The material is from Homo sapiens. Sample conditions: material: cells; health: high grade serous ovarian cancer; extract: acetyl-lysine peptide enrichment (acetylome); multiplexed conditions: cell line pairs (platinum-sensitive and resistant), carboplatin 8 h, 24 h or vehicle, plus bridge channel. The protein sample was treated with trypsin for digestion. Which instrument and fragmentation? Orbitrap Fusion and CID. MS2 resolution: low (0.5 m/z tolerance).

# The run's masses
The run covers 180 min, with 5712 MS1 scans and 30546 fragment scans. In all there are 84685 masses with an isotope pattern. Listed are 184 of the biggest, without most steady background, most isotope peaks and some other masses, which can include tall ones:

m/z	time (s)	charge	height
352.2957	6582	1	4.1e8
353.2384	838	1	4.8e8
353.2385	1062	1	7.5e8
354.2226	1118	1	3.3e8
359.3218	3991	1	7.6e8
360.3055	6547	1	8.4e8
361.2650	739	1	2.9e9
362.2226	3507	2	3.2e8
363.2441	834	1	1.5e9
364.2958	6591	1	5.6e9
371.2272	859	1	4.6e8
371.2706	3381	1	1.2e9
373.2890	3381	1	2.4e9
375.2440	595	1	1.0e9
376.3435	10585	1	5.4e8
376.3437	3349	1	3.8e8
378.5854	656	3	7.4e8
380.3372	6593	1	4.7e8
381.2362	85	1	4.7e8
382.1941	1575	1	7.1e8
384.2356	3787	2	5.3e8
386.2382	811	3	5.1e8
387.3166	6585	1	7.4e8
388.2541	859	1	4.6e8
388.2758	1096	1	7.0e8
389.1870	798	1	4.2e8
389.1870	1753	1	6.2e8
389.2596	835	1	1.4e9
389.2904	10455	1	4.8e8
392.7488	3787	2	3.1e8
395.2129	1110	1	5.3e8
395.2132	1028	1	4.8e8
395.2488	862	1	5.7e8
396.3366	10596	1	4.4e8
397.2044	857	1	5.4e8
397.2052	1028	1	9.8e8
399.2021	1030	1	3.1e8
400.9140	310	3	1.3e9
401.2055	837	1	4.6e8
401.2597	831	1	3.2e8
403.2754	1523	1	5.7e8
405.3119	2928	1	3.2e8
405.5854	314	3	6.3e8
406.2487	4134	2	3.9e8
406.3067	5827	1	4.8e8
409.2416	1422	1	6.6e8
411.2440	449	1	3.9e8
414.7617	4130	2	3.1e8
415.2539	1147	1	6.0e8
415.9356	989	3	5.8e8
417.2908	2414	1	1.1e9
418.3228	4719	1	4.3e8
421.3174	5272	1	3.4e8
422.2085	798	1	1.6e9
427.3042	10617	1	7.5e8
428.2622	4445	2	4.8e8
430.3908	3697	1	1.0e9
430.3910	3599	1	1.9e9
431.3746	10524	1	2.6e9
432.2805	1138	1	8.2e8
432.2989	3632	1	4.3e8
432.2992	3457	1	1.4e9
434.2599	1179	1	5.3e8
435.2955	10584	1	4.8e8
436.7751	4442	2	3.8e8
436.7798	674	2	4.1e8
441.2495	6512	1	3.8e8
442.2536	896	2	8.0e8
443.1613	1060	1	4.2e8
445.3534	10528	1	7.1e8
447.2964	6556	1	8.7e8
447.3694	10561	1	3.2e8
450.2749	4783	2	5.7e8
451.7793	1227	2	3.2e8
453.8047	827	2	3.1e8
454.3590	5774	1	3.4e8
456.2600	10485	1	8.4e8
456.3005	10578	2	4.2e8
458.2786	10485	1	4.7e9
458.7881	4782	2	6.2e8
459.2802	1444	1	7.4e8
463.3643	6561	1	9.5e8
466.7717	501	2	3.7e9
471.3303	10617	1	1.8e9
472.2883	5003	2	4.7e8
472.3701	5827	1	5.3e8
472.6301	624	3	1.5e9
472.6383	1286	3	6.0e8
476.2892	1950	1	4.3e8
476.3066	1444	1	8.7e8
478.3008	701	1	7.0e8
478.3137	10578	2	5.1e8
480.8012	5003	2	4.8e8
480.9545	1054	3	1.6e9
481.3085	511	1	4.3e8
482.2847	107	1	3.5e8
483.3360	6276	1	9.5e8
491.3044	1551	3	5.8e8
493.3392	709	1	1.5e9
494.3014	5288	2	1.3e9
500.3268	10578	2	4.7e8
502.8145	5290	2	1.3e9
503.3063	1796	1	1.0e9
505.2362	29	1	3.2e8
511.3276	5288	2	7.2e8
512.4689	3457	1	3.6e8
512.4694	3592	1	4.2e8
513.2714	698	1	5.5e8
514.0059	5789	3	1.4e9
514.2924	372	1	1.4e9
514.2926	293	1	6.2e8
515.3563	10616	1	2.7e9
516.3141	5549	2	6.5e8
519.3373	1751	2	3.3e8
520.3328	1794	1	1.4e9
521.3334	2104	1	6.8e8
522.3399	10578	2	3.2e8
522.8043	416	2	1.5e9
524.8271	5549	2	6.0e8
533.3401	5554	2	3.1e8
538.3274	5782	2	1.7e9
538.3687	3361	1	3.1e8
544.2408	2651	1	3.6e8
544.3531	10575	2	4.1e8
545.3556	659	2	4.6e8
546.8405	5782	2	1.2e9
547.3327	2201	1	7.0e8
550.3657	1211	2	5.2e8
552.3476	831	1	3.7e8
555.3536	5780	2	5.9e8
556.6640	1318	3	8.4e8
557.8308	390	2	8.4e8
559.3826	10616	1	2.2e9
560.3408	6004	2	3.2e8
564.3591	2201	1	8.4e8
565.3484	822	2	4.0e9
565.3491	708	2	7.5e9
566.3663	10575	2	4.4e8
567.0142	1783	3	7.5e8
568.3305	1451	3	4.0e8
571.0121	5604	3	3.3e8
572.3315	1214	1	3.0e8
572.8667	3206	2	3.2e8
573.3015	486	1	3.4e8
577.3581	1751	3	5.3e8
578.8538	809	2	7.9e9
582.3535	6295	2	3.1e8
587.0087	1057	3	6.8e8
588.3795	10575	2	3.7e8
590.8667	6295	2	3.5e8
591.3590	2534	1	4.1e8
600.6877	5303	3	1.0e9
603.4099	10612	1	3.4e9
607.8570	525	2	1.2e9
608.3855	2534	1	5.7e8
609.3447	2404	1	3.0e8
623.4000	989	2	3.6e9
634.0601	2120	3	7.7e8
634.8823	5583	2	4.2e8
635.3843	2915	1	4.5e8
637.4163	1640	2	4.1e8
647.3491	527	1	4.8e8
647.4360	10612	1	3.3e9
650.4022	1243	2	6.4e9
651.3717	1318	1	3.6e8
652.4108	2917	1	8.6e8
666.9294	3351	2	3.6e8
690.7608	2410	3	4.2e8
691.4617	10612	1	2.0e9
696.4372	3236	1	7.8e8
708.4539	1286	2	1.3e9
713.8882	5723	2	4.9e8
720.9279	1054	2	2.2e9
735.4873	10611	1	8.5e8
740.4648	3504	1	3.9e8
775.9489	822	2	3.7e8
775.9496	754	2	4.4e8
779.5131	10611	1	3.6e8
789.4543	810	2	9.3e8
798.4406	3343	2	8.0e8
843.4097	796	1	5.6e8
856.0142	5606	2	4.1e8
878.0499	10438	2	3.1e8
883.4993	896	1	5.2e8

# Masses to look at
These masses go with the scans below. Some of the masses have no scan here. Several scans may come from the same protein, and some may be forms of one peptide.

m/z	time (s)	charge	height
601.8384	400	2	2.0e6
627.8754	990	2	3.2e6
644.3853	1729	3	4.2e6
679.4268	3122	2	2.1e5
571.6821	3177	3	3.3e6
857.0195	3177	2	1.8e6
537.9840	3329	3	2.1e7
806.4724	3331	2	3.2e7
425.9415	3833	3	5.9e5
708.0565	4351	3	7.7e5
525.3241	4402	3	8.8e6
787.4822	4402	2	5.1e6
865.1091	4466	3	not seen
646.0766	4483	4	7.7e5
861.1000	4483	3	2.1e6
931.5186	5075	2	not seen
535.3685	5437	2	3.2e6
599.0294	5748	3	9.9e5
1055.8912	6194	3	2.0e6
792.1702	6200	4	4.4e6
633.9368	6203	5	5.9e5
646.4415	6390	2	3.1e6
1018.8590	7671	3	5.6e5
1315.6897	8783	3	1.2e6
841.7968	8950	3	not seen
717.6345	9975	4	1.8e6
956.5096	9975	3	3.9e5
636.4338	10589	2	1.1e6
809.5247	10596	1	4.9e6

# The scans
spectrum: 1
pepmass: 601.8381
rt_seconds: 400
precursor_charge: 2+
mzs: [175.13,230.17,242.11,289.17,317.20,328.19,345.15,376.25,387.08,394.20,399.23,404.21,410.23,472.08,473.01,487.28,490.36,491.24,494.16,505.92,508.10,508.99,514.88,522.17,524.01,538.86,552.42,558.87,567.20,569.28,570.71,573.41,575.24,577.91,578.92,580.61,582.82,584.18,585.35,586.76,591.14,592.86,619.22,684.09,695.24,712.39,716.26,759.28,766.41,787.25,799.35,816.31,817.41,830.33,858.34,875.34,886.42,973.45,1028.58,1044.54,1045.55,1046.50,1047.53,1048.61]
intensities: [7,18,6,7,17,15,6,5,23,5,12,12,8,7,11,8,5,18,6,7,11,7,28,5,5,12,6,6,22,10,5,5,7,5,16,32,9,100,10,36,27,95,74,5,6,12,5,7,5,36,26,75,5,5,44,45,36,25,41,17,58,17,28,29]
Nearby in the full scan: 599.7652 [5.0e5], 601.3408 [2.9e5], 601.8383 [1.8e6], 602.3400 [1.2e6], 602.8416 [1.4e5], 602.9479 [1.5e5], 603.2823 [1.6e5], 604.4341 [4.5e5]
Peak assignments: 175.13: y1+; 289.17: a1+; 317.20: b1+; 328.19: y2-NH3+; 345.15: y2+; 376.25: a2+; 399.23: y3-NH3+; 404.21: b2+; 473.01: b3-H2O+; 487.28: y4+; 491.24: b3+; 514.88: b8++; 567.20: y5-NH3+; 584.18: y5+; 585.35: y5+ M+1; 592.86: precursor-H2O++; 619.22: b4+; 695.24: y6-NH3+; 712.39: y6+; 716.26: b5+; 759.28: a6+; 787.25: b6+; 799.35: y7+; 830.33: a7+; 858.34: b7+; 886.42: y8+; 1028.58: b8+
Top hit: [TMT6plex]-SSSQPAAK[Acetyl]R
Certainty: almost certain

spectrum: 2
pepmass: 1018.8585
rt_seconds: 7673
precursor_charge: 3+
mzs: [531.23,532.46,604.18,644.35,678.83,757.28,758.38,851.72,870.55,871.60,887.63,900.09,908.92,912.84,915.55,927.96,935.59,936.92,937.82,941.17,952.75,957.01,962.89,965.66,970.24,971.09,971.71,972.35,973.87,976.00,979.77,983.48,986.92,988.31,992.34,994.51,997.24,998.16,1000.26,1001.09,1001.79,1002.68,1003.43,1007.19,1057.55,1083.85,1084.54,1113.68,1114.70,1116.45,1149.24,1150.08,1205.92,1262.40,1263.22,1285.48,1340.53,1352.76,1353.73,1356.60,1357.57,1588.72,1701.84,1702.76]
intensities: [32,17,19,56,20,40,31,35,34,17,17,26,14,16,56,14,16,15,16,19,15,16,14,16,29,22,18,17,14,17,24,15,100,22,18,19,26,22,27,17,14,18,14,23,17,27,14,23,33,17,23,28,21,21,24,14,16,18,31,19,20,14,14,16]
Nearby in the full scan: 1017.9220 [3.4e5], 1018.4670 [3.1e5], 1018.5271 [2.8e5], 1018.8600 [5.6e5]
Peak assignments: 531.23: y4+; 604.18: b3+; 644.35: y5+; 678.83: b10++; 757.28: y6+; 851.72: b13++; 870.55: y7+; 871.60: y7+ M+1; 900.09: b14++; 935.59: b15++; 970.24: y18++; 1113.68: y10+; 1149.24: b20++; 1205.92: b21++; 1262.40: b22++; 1352.76: y13+; 1356.60: b10+; 1357.57: b10+ M+1; 1701.84: b13+; 1702.76: b13+ M+1
Top hit: [TMT6plex]-DC[Carbamidomethyl]VGPEVEK[Acetyl]AC[Carbamidomethyl]ANPAAGSVILLENLR with an M+1 precursor
Certainty: almost certain

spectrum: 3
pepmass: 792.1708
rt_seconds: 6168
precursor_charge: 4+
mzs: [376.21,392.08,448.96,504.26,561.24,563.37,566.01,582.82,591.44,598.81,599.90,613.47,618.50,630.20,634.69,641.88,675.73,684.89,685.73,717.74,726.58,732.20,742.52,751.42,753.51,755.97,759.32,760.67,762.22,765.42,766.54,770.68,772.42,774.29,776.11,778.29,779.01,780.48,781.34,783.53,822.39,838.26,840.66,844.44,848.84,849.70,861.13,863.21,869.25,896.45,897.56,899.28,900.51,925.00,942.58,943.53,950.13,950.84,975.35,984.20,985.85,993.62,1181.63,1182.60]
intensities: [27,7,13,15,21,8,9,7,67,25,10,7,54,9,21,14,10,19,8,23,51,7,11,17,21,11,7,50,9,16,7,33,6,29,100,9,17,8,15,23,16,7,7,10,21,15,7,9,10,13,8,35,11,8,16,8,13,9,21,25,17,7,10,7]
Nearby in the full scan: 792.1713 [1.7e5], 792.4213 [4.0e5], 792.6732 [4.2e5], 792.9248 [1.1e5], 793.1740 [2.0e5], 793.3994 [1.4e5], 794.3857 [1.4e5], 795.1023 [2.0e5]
Peak assignments: 376.21: y1+; 392.08: b5++; 448.96: b6++; 504.26: y2+; 561.24: y3+; 563.37: b9++; 591.44: y9++; 598.81: b10++; 613.47: b4+; 618.50: y4+; 641.88: y10++; 684.89: b12++; 726.58: b13-H2O++; 742.52: y12++; 765.42: y5+; 766.54: y5+ M+1; 776.11: b14-H2O++; 783.53: b5+; 822.39: y6+; 848.84: y14++; 896.45: b6+; 897.56: b6+ M+1; 942.58: b17++; 950.13: y16++; 984.20: b18-H2O++; 985.85: y17++; 1181.63: y9+; 1182.60: y9+ M+1
Top hit: [TMT6plex]-QIAAK[Acetyl]IGGDAATTVNNSTPDFGFGGQK[TMT6plex]
Certainty: almost certain

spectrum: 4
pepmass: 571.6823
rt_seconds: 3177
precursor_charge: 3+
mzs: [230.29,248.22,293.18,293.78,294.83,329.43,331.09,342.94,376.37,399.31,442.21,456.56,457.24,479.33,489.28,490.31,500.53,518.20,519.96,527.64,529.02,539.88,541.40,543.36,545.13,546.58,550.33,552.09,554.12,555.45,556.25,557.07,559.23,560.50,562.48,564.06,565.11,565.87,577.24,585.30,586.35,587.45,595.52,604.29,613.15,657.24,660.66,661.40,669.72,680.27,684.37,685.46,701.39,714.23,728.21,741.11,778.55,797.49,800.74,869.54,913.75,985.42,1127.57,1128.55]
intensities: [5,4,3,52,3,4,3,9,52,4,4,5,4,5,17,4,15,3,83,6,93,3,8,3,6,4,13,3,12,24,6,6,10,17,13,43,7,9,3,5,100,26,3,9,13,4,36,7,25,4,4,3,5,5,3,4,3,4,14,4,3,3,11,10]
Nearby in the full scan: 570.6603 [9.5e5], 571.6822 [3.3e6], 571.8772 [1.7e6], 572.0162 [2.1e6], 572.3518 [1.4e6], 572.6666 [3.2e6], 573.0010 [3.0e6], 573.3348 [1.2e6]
Peak assignments: 293.78: y3++; 342.94: b4++; 376.37: y1+; 399.31: b5++; 489.28: y2+; 490.31: y2+ M+1; 500.53: b7++; 519.96: b8-H2O++; 529.02: b8++; 555.45: b9-H2O++; 565.87: precursor-H2O+++; 585.30: b3+; 586.35: y3+; 587.45: y3+ M+1; 604.29: b10-NH3++ or b10-H2O++; 613.15: b10++; 669.72: b11++; 684.37: b4+; 797.49: b5+; 1127.57: b9+
Top hit: [TMT6plex]-GQK[Acetyl]VLDSGAPIK[TMT6plex]
Certainty: almost certain

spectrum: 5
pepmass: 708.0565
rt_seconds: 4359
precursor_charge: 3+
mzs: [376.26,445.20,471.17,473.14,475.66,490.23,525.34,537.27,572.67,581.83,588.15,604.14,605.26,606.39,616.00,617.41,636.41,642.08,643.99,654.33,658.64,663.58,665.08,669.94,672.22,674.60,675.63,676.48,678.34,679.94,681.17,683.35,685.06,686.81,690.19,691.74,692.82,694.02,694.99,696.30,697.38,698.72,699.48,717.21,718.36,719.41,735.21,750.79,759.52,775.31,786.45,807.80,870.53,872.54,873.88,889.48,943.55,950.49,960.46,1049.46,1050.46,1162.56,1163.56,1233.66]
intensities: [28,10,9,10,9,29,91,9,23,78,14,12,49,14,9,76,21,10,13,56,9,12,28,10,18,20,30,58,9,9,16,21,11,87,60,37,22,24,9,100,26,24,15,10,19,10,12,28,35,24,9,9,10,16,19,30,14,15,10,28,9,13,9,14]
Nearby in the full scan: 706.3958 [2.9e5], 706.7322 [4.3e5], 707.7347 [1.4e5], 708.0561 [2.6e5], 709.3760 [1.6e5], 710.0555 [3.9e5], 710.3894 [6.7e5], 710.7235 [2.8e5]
Peak assignments: 376.26: y1+; 445.20: y6++; 475.66: b6++; 490.23: y2+; 525.34: b7++; 537.27: y8++; 581.83: b8++; 605.26: y3+; 606.39: y3+ M+1; 617.41: b9++; 674.60: b10++; 717.21: b4-H2O+; 718.36: y4+; 719.41: y4+ M+1; 735.21: b4+; 759.52: b12++; 775.31: y5+; 873.88: b14++; 889.48: y6+ or y14++; 950.49: b6+; 960.46: y7+; 1049.46: b7+; 1050.46: b7+ M+1; 1162.56: b8+; 1163.56: b8+ M+1; 1233.66: b9+
Top hit: [TMT6plex]-DGK[Acetyl]YSQVLANGLDNK[TMT6plex]
Certainty: almost certain

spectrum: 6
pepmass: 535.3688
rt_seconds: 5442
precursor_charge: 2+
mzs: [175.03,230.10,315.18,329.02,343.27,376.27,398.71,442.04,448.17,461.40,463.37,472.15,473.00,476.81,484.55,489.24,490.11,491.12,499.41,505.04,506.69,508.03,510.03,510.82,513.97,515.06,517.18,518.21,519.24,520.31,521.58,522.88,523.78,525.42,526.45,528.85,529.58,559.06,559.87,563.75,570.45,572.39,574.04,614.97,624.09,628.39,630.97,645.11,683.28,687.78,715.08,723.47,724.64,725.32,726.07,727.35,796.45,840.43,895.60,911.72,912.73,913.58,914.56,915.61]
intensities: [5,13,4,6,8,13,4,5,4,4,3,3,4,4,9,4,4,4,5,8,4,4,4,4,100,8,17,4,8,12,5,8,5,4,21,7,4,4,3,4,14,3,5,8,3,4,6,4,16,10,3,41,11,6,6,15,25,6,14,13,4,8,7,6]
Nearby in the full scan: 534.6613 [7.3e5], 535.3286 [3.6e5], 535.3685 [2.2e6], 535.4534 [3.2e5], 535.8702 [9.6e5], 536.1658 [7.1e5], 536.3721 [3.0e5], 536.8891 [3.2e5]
Peak assignments: 175.03: y1+; 315.18: a1+; 343.27: b1+; 526.45: precursor-H2O++; 570.45: b3+; 628.39: y5+; 683.28: b4+; 727.35: y6+; 796.45: b5+; 895.60: b6+
Top hit: [TMT6plex]-LVQLLVR
Certainty: more likely than not

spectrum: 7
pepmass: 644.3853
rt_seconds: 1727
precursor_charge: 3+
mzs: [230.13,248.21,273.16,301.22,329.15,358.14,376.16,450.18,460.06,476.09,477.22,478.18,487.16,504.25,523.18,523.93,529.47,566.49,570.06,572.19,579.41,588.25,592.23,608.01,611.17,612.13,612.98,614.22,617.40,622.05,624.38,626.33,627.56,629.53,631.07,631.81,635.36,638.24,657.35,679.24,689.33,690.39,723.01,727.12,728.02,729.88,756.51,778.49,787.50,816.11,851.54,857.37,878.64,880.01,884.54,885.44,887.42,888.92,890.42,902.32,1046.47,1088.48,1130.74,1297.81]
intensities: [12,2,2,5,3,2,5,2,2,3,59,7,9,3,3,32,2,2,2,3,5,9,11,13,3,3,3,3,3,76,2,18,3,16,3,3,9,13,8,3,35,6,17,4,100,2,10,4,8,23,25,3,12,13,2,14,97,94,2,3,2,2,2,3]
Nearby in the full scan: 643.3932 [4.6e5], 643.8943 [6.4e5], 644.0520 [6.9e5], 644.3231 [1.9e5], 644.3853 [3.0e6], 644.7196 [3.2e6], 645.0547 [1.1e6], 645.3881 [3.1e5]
Peak assignments: 273.16: a1+; 301.22: b1+; 329.15: b4++; 358.14: b2+; 376.16: y1+; 477.22: y2+; 478.18: y2+ M+1; 487.16: b3+; 523.93: y5++; 579.41: y6-H2O++; 588.25: y6++; 592.23: y3+; 622.05: b7++; 657.35: b4+; 689.33: y4+; 690.39: y4+ M+1; 723.01: y8++; 728.02: b9++; 756.51: b5+; 787.50: y9++; 816.11: y10++; 885.44: b6+; 1046.47: y5+
Top hit: [TMT6plex]-AGEK[Acetyl]VEK[TMT6plex]PDTK[TMT6plex]
Certainty: almost certain

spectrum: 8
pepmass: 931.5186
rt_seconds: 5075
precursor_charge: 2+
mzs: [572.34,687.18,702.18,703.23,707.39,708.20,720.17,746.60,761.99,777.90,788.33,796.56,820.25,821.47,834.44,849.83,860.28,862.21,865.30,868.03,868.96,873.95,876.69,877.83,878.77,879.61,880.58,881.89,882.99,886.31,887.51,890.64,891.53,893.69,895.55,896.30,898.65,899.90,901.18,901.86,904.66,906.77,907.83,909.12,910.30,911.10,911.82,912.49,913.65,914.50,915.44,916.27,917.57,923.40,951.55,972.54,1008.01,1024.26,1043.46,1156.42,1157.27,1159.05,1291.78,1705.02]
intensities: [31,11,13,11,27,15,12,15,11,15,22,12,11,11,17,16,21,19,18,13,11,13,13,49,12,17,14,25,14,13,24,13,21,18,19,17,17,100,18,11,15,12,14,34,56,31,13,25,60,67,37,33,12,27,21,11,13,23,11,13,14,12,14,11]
Peak assignments: 572.34: y4+; 687.18: y5+; 707.39: b4+; 708.20: b4+ M+1; 820.25: b5+; 891.53: b6+
Top hit: [TMT6plex]-YSQVLANGLDNK[Acetyl]LR
Certainty: less likely
Alternative assignments: [TMT6plex]-LDLHLGAHRQRC[Carbamidomethyl]R with an M+1 precursor, less likely
The fragments do not clearly separate these candidates.

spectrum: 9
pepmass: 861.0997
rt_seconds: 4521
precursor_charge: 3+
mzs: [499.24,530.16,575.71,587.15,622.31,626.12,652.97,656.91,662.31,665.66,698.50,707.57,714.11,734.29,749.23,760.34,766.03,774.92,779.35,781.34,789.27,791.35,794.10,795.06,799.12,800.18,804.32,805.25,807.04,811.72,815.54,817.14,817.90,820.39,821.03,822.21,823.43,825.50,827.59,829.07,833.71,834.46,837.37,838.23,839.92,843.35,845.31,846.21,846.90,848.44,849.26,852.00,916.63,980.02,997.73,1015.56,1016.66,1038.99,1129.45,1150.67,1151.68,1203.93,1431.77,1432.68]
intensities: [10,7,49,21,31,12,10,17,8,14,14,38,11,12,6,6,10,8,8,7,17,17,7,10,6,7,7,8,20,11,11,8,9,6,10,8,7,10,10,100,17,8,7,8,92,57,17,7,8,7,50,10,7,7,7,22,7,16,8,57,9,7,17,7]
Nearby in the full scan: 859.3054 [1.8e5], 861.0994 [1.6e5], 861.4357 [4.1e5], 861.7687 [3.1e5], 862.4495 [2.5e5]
Peak assignments: 530.16: y4+; 575.71: y10++; 587.15: y5+; 622.31: b11++; 656.91: b12-H2O++; 665.66: b12++; 707.57: b13-H2O++; 734.29: y6+; 774.92: y14-H2O++; 791.35: y7+; 815.54: b7+; 833.71: y15++; 916.63: b8+; 1015.56: b9+; 1016.66: b9+ M+1; 1129.45: b10+; 1150.67: y10+; 1151.68: y10+ M+1; 1203.93: b22++; 1431.77: b13+; 1432.68: b13+ M+1
Top hit: [TMT6plex]-IGGDAATTVNNSTPDFGFGGQK[Acetyl]R
Certainty: almost certain

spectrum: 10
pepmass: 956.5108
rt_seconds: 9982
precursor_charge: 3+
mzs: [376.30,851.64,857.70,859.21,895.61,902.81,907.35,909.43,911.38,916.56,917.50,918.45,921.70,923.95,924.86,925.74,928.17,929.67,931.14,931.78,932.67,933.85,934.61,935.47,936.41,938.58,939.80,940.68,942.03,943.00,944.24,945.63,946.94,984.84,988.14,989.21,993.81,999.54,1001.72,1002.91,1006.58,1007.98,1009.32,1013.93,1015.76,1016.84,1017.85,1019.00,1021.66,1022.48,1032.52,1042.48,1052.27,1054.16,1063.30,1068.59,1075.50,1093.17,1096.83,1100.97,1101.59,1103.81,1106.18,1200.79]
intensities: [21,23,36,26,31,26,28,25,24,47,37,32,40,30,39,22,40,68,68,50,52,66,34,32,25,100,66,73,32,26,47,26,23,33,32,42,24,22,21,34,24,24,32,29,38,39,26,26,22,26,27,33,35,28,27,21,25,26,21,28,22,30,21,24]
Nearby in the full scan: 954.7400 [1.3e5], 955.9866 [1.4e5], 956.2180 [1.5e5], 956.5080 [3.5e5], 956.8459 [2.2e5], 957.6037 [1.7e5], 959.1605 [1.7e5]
Peak assignments: 924.86: b17++
Top hit: [TMT6plex]-ATAAVIFLHGLGDTGHGWAEAFAGIR
Certainty: about even

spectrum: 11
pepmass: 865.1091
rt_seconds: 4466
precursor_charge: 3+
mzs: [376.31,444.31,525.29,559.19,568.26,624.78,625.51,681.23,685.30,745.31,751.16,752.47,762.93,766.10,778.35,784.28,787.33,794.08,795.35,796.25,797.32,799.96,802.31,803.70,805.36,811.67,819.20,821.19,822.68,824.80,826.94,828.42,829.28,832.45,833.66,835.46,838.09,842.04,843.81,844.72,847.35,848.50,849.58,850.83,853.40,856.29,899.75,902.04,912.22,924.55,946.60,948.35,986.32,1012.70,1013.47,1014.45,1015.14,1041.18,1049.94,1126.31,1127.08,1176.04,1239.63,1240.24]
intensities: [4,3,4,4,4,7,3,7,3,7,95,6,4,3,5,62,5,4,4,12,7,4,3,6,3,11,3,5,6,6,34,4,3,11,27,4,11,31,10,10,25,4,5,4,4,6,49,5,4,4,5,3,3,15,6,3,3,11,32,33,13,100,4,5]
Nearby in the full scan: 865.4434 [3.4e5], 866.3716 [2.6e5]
Peak assignments: 751.16: b19+++; 784.28: b20+++; 796.25: y7+; 797.32: y7+ M+1; 811.67: y13++; 826.94: b21+++; 828.42: b7+; 842.04: b14++; 899.75: b15++; 1012.70: b17++; 1041.18: b18++; 1126.31: b19++; 1176.04: b20++; 1239.63: b21++
Top hit: [TMT6plex]-GVNTGAVGSYIYDRDPEGK[Acetyl]VQP
Certainty: highly likely

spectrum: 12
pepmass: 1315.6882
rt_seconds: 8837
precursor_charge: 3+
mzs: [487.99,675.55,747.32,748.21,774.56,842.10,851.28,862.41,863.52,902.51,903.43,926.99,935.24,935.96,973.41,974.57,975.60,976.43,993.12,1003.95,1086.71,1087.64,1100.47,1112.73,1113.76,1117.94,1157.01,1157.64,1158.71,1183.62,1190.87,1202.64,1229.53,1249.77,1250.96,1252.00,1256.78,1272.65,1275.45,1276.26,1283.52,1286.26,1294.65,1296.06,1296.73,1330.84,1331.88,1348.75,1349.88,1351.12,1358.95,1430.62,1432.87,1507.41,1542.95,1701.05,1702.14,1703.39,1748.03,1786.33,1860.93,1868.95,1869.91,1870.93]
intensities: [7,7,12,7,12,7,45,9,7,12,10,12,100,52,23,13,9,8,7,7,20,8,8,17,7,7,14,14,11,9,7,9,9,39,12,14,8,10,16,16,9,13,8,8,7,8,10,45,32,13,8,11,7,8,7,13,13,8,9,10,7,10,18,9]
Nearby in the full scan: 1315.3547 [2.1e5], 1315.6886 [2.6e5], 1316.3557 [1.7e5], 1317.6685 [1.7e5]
Peak assignments: 675.55: b5+; 747.32: y7+; 748.21: y7+ M+1; 774.56: b6+; 851.28: y16++; 862.41: y8+; 902.51: b7+; 935.24: y18++; 973.41: b8+; 974.57: b8+ M+1; 1086.71: b9+; 1087.64: b9+ M+1; 1112.73: y10+; 1113.76: y10+ M+1; 1157.01: y22++; 1183.62: y11+; 1249.77: b10+; 1250.96: b10+ M+1; 1330.84: y12+; 1331.88: b11-NH3+; 1701.05: y16+; 1702.14: y16+ M+1; 1786.33: y34++; 1868.95: y18+
Top hit: [TMT6plex]-GSITSVQAIYVPADDLTDPAPATTFAHLDATTVLSR with an M+1 precursor
Certainty: highly likely

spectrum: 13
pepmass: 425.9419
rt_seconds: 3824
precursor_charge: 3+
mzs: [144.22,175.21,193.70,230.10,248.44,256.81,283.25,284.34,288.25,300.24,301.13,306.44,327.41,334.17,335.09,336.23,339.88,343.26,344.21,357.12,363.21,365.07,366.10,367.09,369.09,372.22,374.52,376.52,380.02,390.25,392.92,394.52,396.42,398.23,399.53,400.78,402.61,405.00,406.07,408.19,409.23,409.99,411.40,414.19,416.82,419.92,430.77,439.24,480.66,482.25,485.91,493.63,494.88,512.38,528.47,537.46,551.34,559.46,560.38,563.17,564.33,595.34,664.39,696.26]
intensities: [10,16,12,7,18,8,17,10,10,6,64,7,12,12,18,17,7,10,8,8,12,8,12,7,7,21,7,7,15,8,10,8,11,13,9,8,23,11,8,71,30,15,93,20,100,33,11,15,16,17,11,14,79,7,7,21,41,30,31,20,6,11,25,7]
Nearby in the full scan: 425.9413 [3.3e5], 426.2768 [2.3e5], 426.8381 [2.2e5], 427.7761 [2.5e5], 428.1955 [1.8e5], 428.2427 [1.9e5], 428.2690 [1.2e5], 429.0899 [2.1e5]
Peak assignments: 175.21: y1+; 193.70: b1++; 288.25: y2+; 398.23: y3-H2O+; 419.92: precursor-H2O+++; 430.77: b5++; 494.88: b6++; 551.34: b7++; 563.17: y4+; 564.33: y4+ M+1; 664.39: y5+
Top hit: [TMT6plex]-RLITFQLR
Certainty: almost certain

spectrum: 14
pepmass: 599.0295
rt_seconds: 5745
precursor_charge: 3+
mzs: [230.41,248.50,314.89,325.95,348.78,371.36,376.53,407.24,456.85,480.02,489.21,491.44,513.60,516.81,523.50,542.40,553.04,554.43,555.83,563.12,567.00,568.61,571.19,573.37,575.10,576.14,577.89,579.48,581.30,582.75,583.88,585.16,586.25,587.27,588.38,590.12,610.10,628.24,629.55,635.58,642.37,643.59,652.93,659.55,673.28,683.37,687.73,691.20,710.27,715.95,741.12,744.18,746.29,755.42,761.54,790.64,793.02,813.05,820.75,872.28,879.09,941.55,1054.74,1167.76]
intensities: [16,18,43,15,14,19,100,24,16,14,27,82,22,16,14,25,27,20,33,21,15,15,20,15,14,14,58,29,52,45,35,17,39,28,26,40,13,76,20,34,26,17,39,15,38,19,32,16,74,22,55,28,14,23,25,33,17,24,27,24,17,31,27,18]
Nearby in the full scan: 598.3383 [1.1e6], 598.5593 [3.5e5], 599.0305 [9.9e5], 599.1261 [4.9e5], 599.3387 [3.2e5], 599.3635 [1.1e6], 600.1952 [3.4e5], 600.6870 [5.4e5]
Peak assignments: 314.89: y3++; 371.36: y4++; 376.53: y1+; 407.24: b5++; 491.44: y2+; 628.24: y3+; 642.37: b3+; 652.93: b9++; 710.27: b10++ or y10-H2O++; 755.42: b4+; 941.55: b6+; 1054.74: b7+; 1167.76: b8+
Top hit: [TMT6plex]-ELK[Acetyl]LGELLHDK[TMT6plex]
Certainty: almost certain

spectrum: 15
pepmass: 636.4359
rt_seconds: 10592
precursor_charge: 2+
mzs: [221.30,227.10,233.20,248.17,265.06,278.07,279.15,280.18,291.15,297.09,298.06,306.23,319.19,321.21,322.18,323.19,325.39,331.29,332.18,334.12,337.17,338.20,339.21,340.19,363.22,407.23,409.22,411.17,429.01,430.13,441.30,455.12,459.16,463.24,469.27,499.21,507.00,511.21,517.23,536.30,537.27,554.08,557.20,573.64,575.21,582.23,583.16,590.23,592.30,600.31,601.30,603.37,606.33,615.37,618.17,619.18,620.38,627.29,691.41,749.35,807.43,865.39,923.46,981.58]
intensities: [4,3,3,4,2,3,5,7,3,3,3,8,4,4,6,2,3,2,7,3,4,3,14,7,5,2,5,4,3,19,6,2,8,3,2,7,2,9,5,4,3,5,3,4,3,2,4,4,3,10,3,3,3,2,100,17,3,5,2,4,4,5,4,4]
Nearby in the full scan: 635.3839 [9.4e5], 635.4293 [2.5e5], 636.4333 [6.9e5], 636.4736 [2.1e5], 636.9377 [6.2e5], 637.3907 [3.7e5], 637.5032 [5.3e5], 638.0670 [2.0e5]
Peak assignments: none made
Top hit: none found

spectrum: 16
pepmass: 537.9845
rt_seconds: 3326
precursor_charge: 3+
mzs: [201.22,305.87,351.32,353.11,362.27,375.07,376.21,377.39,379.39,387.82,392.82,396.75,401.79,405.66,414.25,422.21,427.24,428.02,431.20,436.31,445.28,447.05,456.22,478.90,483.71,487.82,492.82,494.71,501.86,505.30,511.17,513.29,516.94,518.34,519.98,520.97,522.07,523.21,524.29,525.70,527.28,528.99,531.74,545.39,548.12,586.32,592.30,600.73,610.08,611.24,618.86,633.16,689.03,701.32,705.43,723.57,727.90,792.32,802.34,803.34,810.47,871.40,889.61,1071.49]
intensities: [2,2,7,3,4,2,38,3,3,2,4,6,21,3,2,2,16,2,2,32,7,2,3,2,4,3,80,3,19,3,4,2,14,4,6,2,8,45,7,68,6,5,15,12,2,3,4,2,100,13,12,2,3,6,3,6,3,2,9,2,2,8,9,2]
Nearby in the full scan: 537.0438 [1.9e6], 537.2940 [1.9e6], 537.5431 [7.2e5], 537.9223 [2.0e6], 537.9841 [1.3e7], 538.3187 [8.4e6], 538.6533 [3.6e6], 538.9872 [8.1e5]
Peak assignments: 351.32: b4++; 362.27: y4++; 376.21: y1+; 377.39: y1+ M+1; 401.79: b5++; 405.66: y5++; 436.31: b6-H2O++; 445.28: b6++; 456.22: y6++; 492.82: b7-H2O++; 501.86: b7++; 505.30: y2-H2O+; 523.21: y2+; 524.29: y2+ M+1; 545.39: b8++; 592.30: y3-H2O+; 610.08: y3+ or b9-H2O++; 618.86: b9++; 701.32: b4+; 705.43: y4-H2O+; 723.57: y4+; 802.34: b5+; 803.34: b5+ M+1; 810.47: y5+; 871.40: b6-H2O+; 889.61: b6+; 1071.49: b8-H2O+
Top hit: [TMT6plex]-TAEK[Acetyl]TSLSFK[TMT6plex]
Certainty: almost certain

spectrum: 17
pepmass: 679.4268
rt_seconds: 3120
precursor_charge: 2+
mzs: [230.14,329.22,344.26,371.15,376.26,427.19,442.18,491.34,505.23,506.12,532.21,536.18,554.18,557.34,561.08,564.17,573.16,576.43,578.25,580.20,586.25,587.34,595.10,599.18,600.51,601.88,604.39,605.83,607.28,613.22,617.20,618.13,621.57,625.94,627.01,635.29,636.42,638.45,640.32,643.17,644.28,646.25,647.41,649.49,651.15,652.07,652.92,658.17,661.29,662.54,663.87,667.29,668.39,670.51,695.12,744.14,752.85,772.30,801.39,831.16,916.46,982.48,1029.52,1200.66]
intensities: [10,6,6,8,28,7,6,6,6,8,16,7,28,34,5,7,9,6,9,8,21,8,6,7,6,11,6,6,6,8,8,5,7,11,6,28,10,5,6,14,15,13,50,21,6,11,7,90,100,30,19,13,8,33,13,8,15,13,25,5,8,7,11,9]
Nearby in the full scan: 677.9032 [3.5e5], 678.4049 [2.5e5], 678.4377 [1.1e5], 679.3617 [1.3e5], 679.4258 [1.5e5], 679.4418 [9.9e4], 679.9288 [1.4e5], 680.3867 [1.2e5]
Relative to scan 4, this peptide measures about 355.19 Da lighter. Recurring here: scan 4's y1+ and y3+. Shifted by that mass: scan 4's b5+ to 442.18 (b2+ here), b9+ to 772.30 (b6+ here).
Peak assignments: 376.26: y1+; 442.18: b2+; 557.34: b3+; 586.25: y3+; 587.34: y3+ M+1; 640.32: y4-NH3+; 644.28: b4+; 670.51: precursor-H2O++; 772.30: b6+; 801.39: y6+; 916.46: y7+; 982.48: b8+; 1029.52: y8+
Top hit: [TMT6plex]-VLDSGAPIK[TMT6plex]
Certainty: almost certain

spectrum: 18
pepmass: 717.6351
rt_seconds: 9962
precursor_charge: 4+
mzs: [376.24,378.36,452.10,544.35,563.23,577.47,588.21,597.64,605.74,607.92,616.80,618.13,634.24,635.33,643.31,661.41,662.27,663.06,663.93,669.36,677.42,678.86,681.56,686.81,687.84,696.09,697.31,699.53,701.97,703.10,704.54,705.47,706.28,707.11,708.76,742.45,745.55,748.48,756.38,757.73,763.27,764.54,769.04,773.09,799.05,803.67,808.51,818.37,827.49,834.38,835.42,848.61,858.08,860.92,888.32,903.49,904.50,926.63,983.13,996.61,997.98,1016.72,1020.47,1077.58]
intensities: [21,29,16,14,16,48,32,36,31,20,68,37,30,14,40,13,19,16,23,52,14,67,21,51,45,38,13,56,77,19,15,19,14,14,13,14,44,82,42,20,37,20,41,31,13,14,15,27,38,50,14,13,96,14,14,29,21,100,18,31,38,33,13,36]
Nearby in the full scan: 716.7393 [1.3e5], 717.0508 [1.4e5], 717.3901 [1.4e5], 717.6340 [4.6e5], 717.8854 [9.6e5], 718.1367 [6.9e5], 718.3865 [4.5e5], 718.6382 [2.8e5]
Peak assignments: 544.35: b4+; 563.23: y5+; 577.47: b9++; 607.92: y11++; 616.80: b17+++; 618.13: y18+++; 634.24: y6+; 635.33: y6+ M+1; 643.31: b5+; 662.27: b11++; 678.86: b18+++; 686.81: y13++; 742.45: y21+++; 745.55: b20+++; 748.48: b13++; 756.38: b6+; 763.27: y7+; 773.09: y15++; 799.05: b14++; 818.37: b15-H2O++ or b22+++; 827.49: b15++; 834.38: y8+; 835.42: y8+ M+1; 858.08: y17++; 860.92: b24+++; 903.49: b7+; 904.50: b7+ M+1; 926.63: y18++; 983.13: y19++; 1016.72: b8+; 1020.47: y9+; 1077.58: y10+
Top hit: [TMT6plex]-ATAAVIFLHGLGDTGHGWAEAFAGIR
Certainty: almost certain

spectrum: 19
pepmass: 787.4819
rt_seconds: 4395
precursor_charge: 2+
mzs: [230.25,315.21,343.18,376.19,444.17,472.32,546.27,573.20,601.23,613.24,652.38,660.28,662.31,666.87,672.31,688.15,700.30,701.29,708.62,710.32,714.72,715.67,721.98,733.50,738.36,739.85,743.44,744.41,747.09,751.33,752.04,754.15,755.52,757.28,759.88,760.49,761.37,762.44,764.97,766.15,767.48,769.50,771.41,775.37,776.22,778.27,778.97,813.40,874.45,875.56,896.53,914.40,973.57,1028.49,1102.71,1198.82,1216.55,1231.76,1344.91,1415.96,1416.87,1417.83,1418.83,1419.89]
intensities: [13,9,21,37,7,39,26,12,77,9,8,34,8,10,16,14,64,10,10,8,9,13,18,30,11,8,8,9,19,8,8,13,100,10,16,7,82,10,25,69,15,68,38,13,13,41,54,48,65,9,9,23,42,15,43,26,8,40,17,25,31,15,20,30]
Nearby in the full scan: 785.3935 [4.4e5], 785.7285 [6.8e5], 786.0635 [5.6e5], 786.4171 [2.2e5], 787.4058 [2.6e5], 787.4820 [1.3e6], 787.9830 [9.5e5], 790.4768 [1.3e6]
Peak assignments: 315.21: a1+; 343.18: b1+; 376.19: y1+; 444.17: a2+; 472.32: b2+; 546.27: y2+; 573.20: a3+; 601.23: b3+; 660.28: y3+; 672.31: a4+; 700.30: b4+; 701.29: b4+ M+1; 743.44: y4-H2O+; 744.41: y4-NH3+; 761.37: y4+; 762.44: y4+ M+1; 778.27: precursor-H2O++; 813.40: b5+; 874.45: y5+; 875.56: y5+ M+1; 896.53: b6-H2O+; 914.40: b6+; 973.57: y6+; 1028.49: b7+; 1102.71: y7+; 1231.76: y8+
Top hit: [TMT6plex]-LEEVLTNK[Acetyl]K[TMT6plex]
Certainty: almost certain

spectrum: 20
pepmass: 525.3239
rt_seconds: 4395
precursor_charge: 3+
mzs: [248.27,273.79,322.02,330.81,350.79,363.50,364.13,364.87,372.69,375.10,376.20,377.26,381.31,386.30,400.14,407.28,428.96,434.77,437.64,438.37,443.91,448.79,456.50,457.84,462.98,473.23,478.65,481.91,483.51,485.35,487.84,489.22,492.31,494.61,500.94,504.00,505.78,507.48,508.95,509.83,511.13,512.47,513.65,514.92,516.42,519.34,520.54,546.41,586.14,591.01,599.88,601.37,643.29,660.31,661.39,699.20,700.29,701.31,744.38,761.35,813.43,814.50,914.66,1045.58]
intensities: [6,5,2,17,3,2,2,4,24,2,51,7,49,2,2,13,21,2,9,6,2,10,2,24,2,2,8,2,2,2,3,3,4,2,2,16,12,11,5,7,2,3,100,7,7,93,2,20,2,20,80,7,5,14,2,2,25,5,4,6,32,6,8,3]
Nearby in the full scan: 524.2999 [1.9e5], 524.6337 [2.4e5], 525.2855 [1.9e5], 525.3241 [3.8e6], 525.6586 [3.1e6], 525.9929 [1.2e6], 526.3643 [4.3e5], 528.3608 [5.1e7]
Same neutral mass as scan 19, at another charge and at about the same time. Recurring here: scan 19's b3+, b4+, b5+, b6+, y1+, y2+, y3+ and y4+.
Peak assignments: 273.79: y2++; 330.81: y3++; 350.79: b4++; 372.69: y4-NH3++ or y4-H2O++; 376.20: y1+; 377.26: y1+ M+1; 381.31: y4++; 407.28: b5++; 428.96: y5-H2O++; 437.64: y5++; 448.79: b6-H2O++; 457.84: b6++; 505.78: b7-H2O++; 514.92: b7++; 519.34: precursor-H2O+++; 546.41: y2+; 591.01: b8-H2O++; 599.88: b8++; 601.37: b3+; 660.31: y3+; 661.39: y3+ M+1; 700.29: b4+; 701.31: b4+ M+1; 761.35: y4+; 813.43: b5+; 814.50: b5+ M+1; 914.66: b6+
Top hit: [TMT6plex]-LEEVLTNK[Acetyl]K[TMT6plex]
Certainty: almost certain

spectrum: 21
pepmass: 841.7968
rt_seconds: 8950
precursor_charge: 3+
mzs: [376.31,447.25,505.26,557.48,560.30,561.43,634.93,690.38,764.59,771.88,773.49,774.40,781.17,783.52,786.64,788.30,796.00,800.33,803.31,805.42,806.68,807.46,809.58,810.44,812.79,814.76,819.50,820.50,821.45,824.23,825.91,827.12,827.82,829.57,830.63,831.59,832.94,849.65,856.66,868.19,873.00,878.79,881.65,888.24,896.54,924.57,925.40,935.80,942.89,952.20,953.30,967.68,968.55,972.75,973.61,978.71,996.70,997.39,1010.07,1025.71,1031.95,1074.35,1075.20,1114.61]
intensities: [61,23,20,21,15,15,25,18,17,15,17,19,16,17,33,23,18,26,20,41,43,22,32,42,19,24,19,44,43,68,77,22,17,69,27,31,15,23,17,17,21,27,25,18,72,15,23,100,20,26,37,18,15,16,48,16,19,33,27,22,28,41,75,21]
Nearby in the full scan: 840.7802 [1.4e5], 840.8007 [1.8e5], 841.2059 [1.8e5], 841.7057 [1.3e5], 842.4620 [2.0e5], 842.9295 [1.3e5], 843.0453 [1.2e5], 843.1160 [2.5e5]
Peak assignments: 376.31: y1+; 447.25: y2+; 557.48: b3+; 561.43: y3+; 690.38: y4+; 786.64: b12++; 805.42: y5+; 935.80: y14++; 1074.35: b17++; 1114.61: b8+
Top hit: [TMT6plex]-ITLPVDFVTADK[Acetyl]FDENAK[TMT6plex]
Certainty: almost certain

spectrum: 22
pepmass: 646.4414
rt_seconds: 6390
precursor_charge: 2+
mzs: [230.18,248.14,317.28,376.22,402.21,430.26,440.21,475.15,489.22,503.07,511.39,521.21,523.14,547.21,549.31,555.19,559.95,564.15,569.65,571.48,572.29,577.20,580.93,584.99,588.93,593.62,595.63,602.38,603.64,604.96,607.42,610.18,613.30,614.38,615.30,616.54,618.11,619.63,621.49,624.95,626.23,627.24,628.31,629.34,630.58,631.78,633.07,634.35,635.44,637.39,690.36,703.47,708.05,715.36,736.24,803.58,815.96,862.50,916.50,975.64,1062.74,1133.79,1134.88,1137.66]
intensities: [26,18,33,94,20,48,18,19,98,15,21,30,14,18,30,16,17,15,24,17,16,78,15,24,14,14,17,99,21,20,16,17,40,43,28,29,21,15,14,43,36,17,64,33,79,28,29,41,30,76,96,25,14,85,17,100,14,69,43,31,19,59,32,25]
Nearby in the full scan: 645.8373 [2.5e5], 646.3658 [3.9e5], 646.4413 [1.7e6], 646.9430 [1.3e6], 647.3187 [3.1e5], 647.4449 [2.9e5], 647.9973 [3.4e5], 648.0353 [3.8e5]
Peak assignments: 317.28: b1+; 376.22: y1+; 402.21: a2+; 430.26: b2+; 489.22: y2+; 549.31: a3+; 577.20: b3+; 602.38: y3+; 637.39: precursor-H2O++; 690.36: b4+; 715.36: y4+; 803.58: b5+; 862.50: y5+; 916.50: b6+; 975.64: y6+
Top hit: [TMT6plex]-SLFLIIK[TMT6plex]
Certainty: about even
Alternative assignments: [TMT6plex]-SLFILLK[TMT6plex], about even
Mass alone cannot separate the I and L versions.

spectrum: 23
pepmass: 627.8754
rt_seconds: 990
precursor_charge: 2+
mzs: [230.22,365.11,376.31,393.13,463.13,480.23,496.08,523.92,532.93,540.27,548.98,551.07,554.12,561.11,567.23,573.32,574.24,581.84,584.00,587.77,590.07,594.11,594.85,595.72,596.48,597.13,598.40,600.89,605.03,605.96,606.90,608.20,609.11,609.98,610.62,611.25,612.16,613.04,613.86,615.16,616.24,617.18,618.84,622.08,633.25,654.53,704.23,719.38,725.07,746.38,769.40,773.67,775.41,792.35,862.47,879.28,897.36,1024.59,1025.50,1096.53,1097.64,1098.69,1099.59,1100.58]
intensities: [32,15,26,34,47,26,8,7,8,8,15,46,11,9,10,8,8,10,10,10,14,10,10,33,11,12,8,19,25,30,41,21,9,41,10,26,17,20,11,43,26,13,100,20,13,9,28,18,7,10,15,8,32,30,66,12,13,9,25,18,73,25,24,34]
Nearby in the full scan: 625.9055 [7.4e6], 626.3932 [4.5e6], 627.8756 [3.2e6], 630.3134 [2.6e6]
Peak assignments: 365.11: a1+; 376.31: y1+; 393.13: b1+; 463.13: y2+; 480.23: b2+; 551.07: b3+; 618.84: precursor-H2O++; 622.08: b4+; 633.25: y3+; 704.23: y4+; 775.41: y5+; 792.35: b5+; 862.47: y6+; 879.28: b6+
Top hit: [TMT6plex]-YSAAK[Acetyl]SK[TMT6plex]
Certainty: almost certain

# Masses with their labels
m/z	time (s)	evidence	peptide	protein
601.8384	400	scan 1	[TMT6plex]-SSSQPAAK[Acetyl]R	MTA2
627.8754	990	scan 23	[TMT6plex]-YSAAK[Acetyl]SK[TMT6plex]	RPL6
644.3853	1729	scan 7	[TMT6plex]-AGEK[Acetyl]VEK[TMT6plex]PDTK[TMT6plex]	RPL6
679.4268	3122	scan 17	[TMT6plex]-VLDSGAPIK[TMT6plex]	ATP5F1B
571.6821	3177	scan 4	[TMT6plex]-GQK[Acetyl]VLDSGAPIK[TMT6plex]	ATP5F1B
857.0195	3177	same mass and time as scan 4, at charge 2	[TMT6plex]-GQK[Acetyl]VLDSGAPIK[TMT6plex]	ATP5F1B
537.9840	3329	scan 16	[TMT6plex]-TAEK[Acetyl]TSLSFK[TMT6plex]	TRIM33
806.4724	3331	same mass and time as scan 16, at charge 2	[TMT6plex]-TAEK[Acetyl]TSLSFK[TMT6plex]	TRIM33
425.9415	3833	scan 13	[TMT6plex]-RLITFQLR	TRIM33
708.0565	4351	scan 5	[TMT6plex]-DGK[Acetyl]YSQVLANGLDNK[TMT6plex]	RPS18
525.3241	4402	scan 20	[TMT6plex]-LEEVLTNK[Acetyl]K[TMT6plex]	GSTO1
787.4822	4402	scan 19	[TMT6plex]-LEEVLTNK[Acetyl]K[TMT6plex]	GSTO1
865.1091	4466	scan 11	[TMT6plex]-GVNTGAVGSYIYDRDPEGK[Acetyl]VQP	CRIP2
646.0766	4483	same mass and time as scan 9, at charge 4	[TMT6plex]-IGGDAATTVNNSTPDFGFGGQK[Acetyl]R	KHSRP
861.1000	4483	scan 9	[TMT6plex]-IGGDAATTVNNSTPDFGFGGQK[Acetyl]R	KHSRP
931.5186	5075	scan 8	[TMT6plex]-YSQVLANGLDNK[Acetyl]LR (only a guess)	RPS18, if the peptide is right
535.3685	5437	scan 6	[TMT6plex]-LVQLLVR (uncertain)	CTNNB1 (or a close relative), if the peptide is right
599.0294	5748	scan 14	[TMT6plex]-ELK[Acetyl]LGELLHDK[TMT6plex]	NAA35
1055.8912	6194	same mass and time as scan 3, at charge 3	[TMT6plex]-QIAAK[Acetyl]IGGDAATTVNNSTPDFGFGGQK[TMT6plex]	KHSRP
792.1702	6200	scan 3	[TMT6plex]-QIAAK[Acetyl]IGGDAATTVNNSTPDFGFGGQK[TMT6plex]	KHSRP
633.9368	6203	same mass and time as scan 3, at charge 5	[TMT6plex]-QIAAK[Acetyl]IGGDAATTVNNSTPDFGFGGQK[TMT6plex]	KHSRP
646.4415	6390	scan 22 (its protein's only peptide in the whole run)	[TMT6plex]-SLFLIIK[TMT6plex] (I or L uncertain)	OTOGL (or a close relative) (rests on one peptide)
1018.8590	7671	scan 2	[TMT6plex]-DC[Carbamidomethyl]VGPEVEK[Acetyl]AC[Carbamidomethyl]ANPAAGSVILLENLR with an M+1 precursor	PGK1
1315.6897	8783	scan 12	[TMT6plex]-GSITSVQAIYVPADDLTDPAPATTFAHLDATTVLSR with an M+1 precursor	ATP5F1B
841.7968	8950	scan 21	[TMT6plex]-ITLPVDFVTADK[Acetyl]FDENAK[TMT6plex]	PGK1
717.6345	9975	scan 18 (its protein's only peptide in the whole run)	[TMT6plex]-ATAAVIFLHGLGDTGHGWAEAFAGIR	LYPLA1 (rests on one peptide)
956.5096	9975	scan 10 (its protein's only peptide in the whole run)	[TMT6plex]-ATAAVIFLHGLGDTGHGWAEAFAGIR (uncertain)	LYPLA1, if the peptide is right (rests on one peptide)
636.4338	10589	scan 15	unknown	-
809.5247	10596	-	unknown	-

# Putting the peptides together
- Scans 2 and 21: 2 peptides of Phosphoglycerate kinase 1 (PGK1, P00558). These scans cover residues 98-123 and 280-297 of its 417 residues.
- Scans 3 and 9: 2 peptides of Far upstream element-binding protein 2 (KHSRP, Q92945). These scans cover residues 83-110 of its 711 residues.
- Scans 4, 12 and 17: 3 peptides of ATP synthase F(1) complex subunit beta, mitochondrial (ATP5F1B, P06576). These scans cover residues 122-133 and 352-387 of its 529 residues.
- Scans 7 and 23: 2 peptides of Large ribosomal subunit protein eL6 (RPL6, Q02878). These scans cover residues 2-12 and 73-79 of its 288 residues.
- Scans 13 and 16: 2 peptides of E3 ubiquitin-protein ligase TRIM33 (TRIM33, Q9UPN9). These scans cover residues 433-440 and 760-769 of its 1127 residues.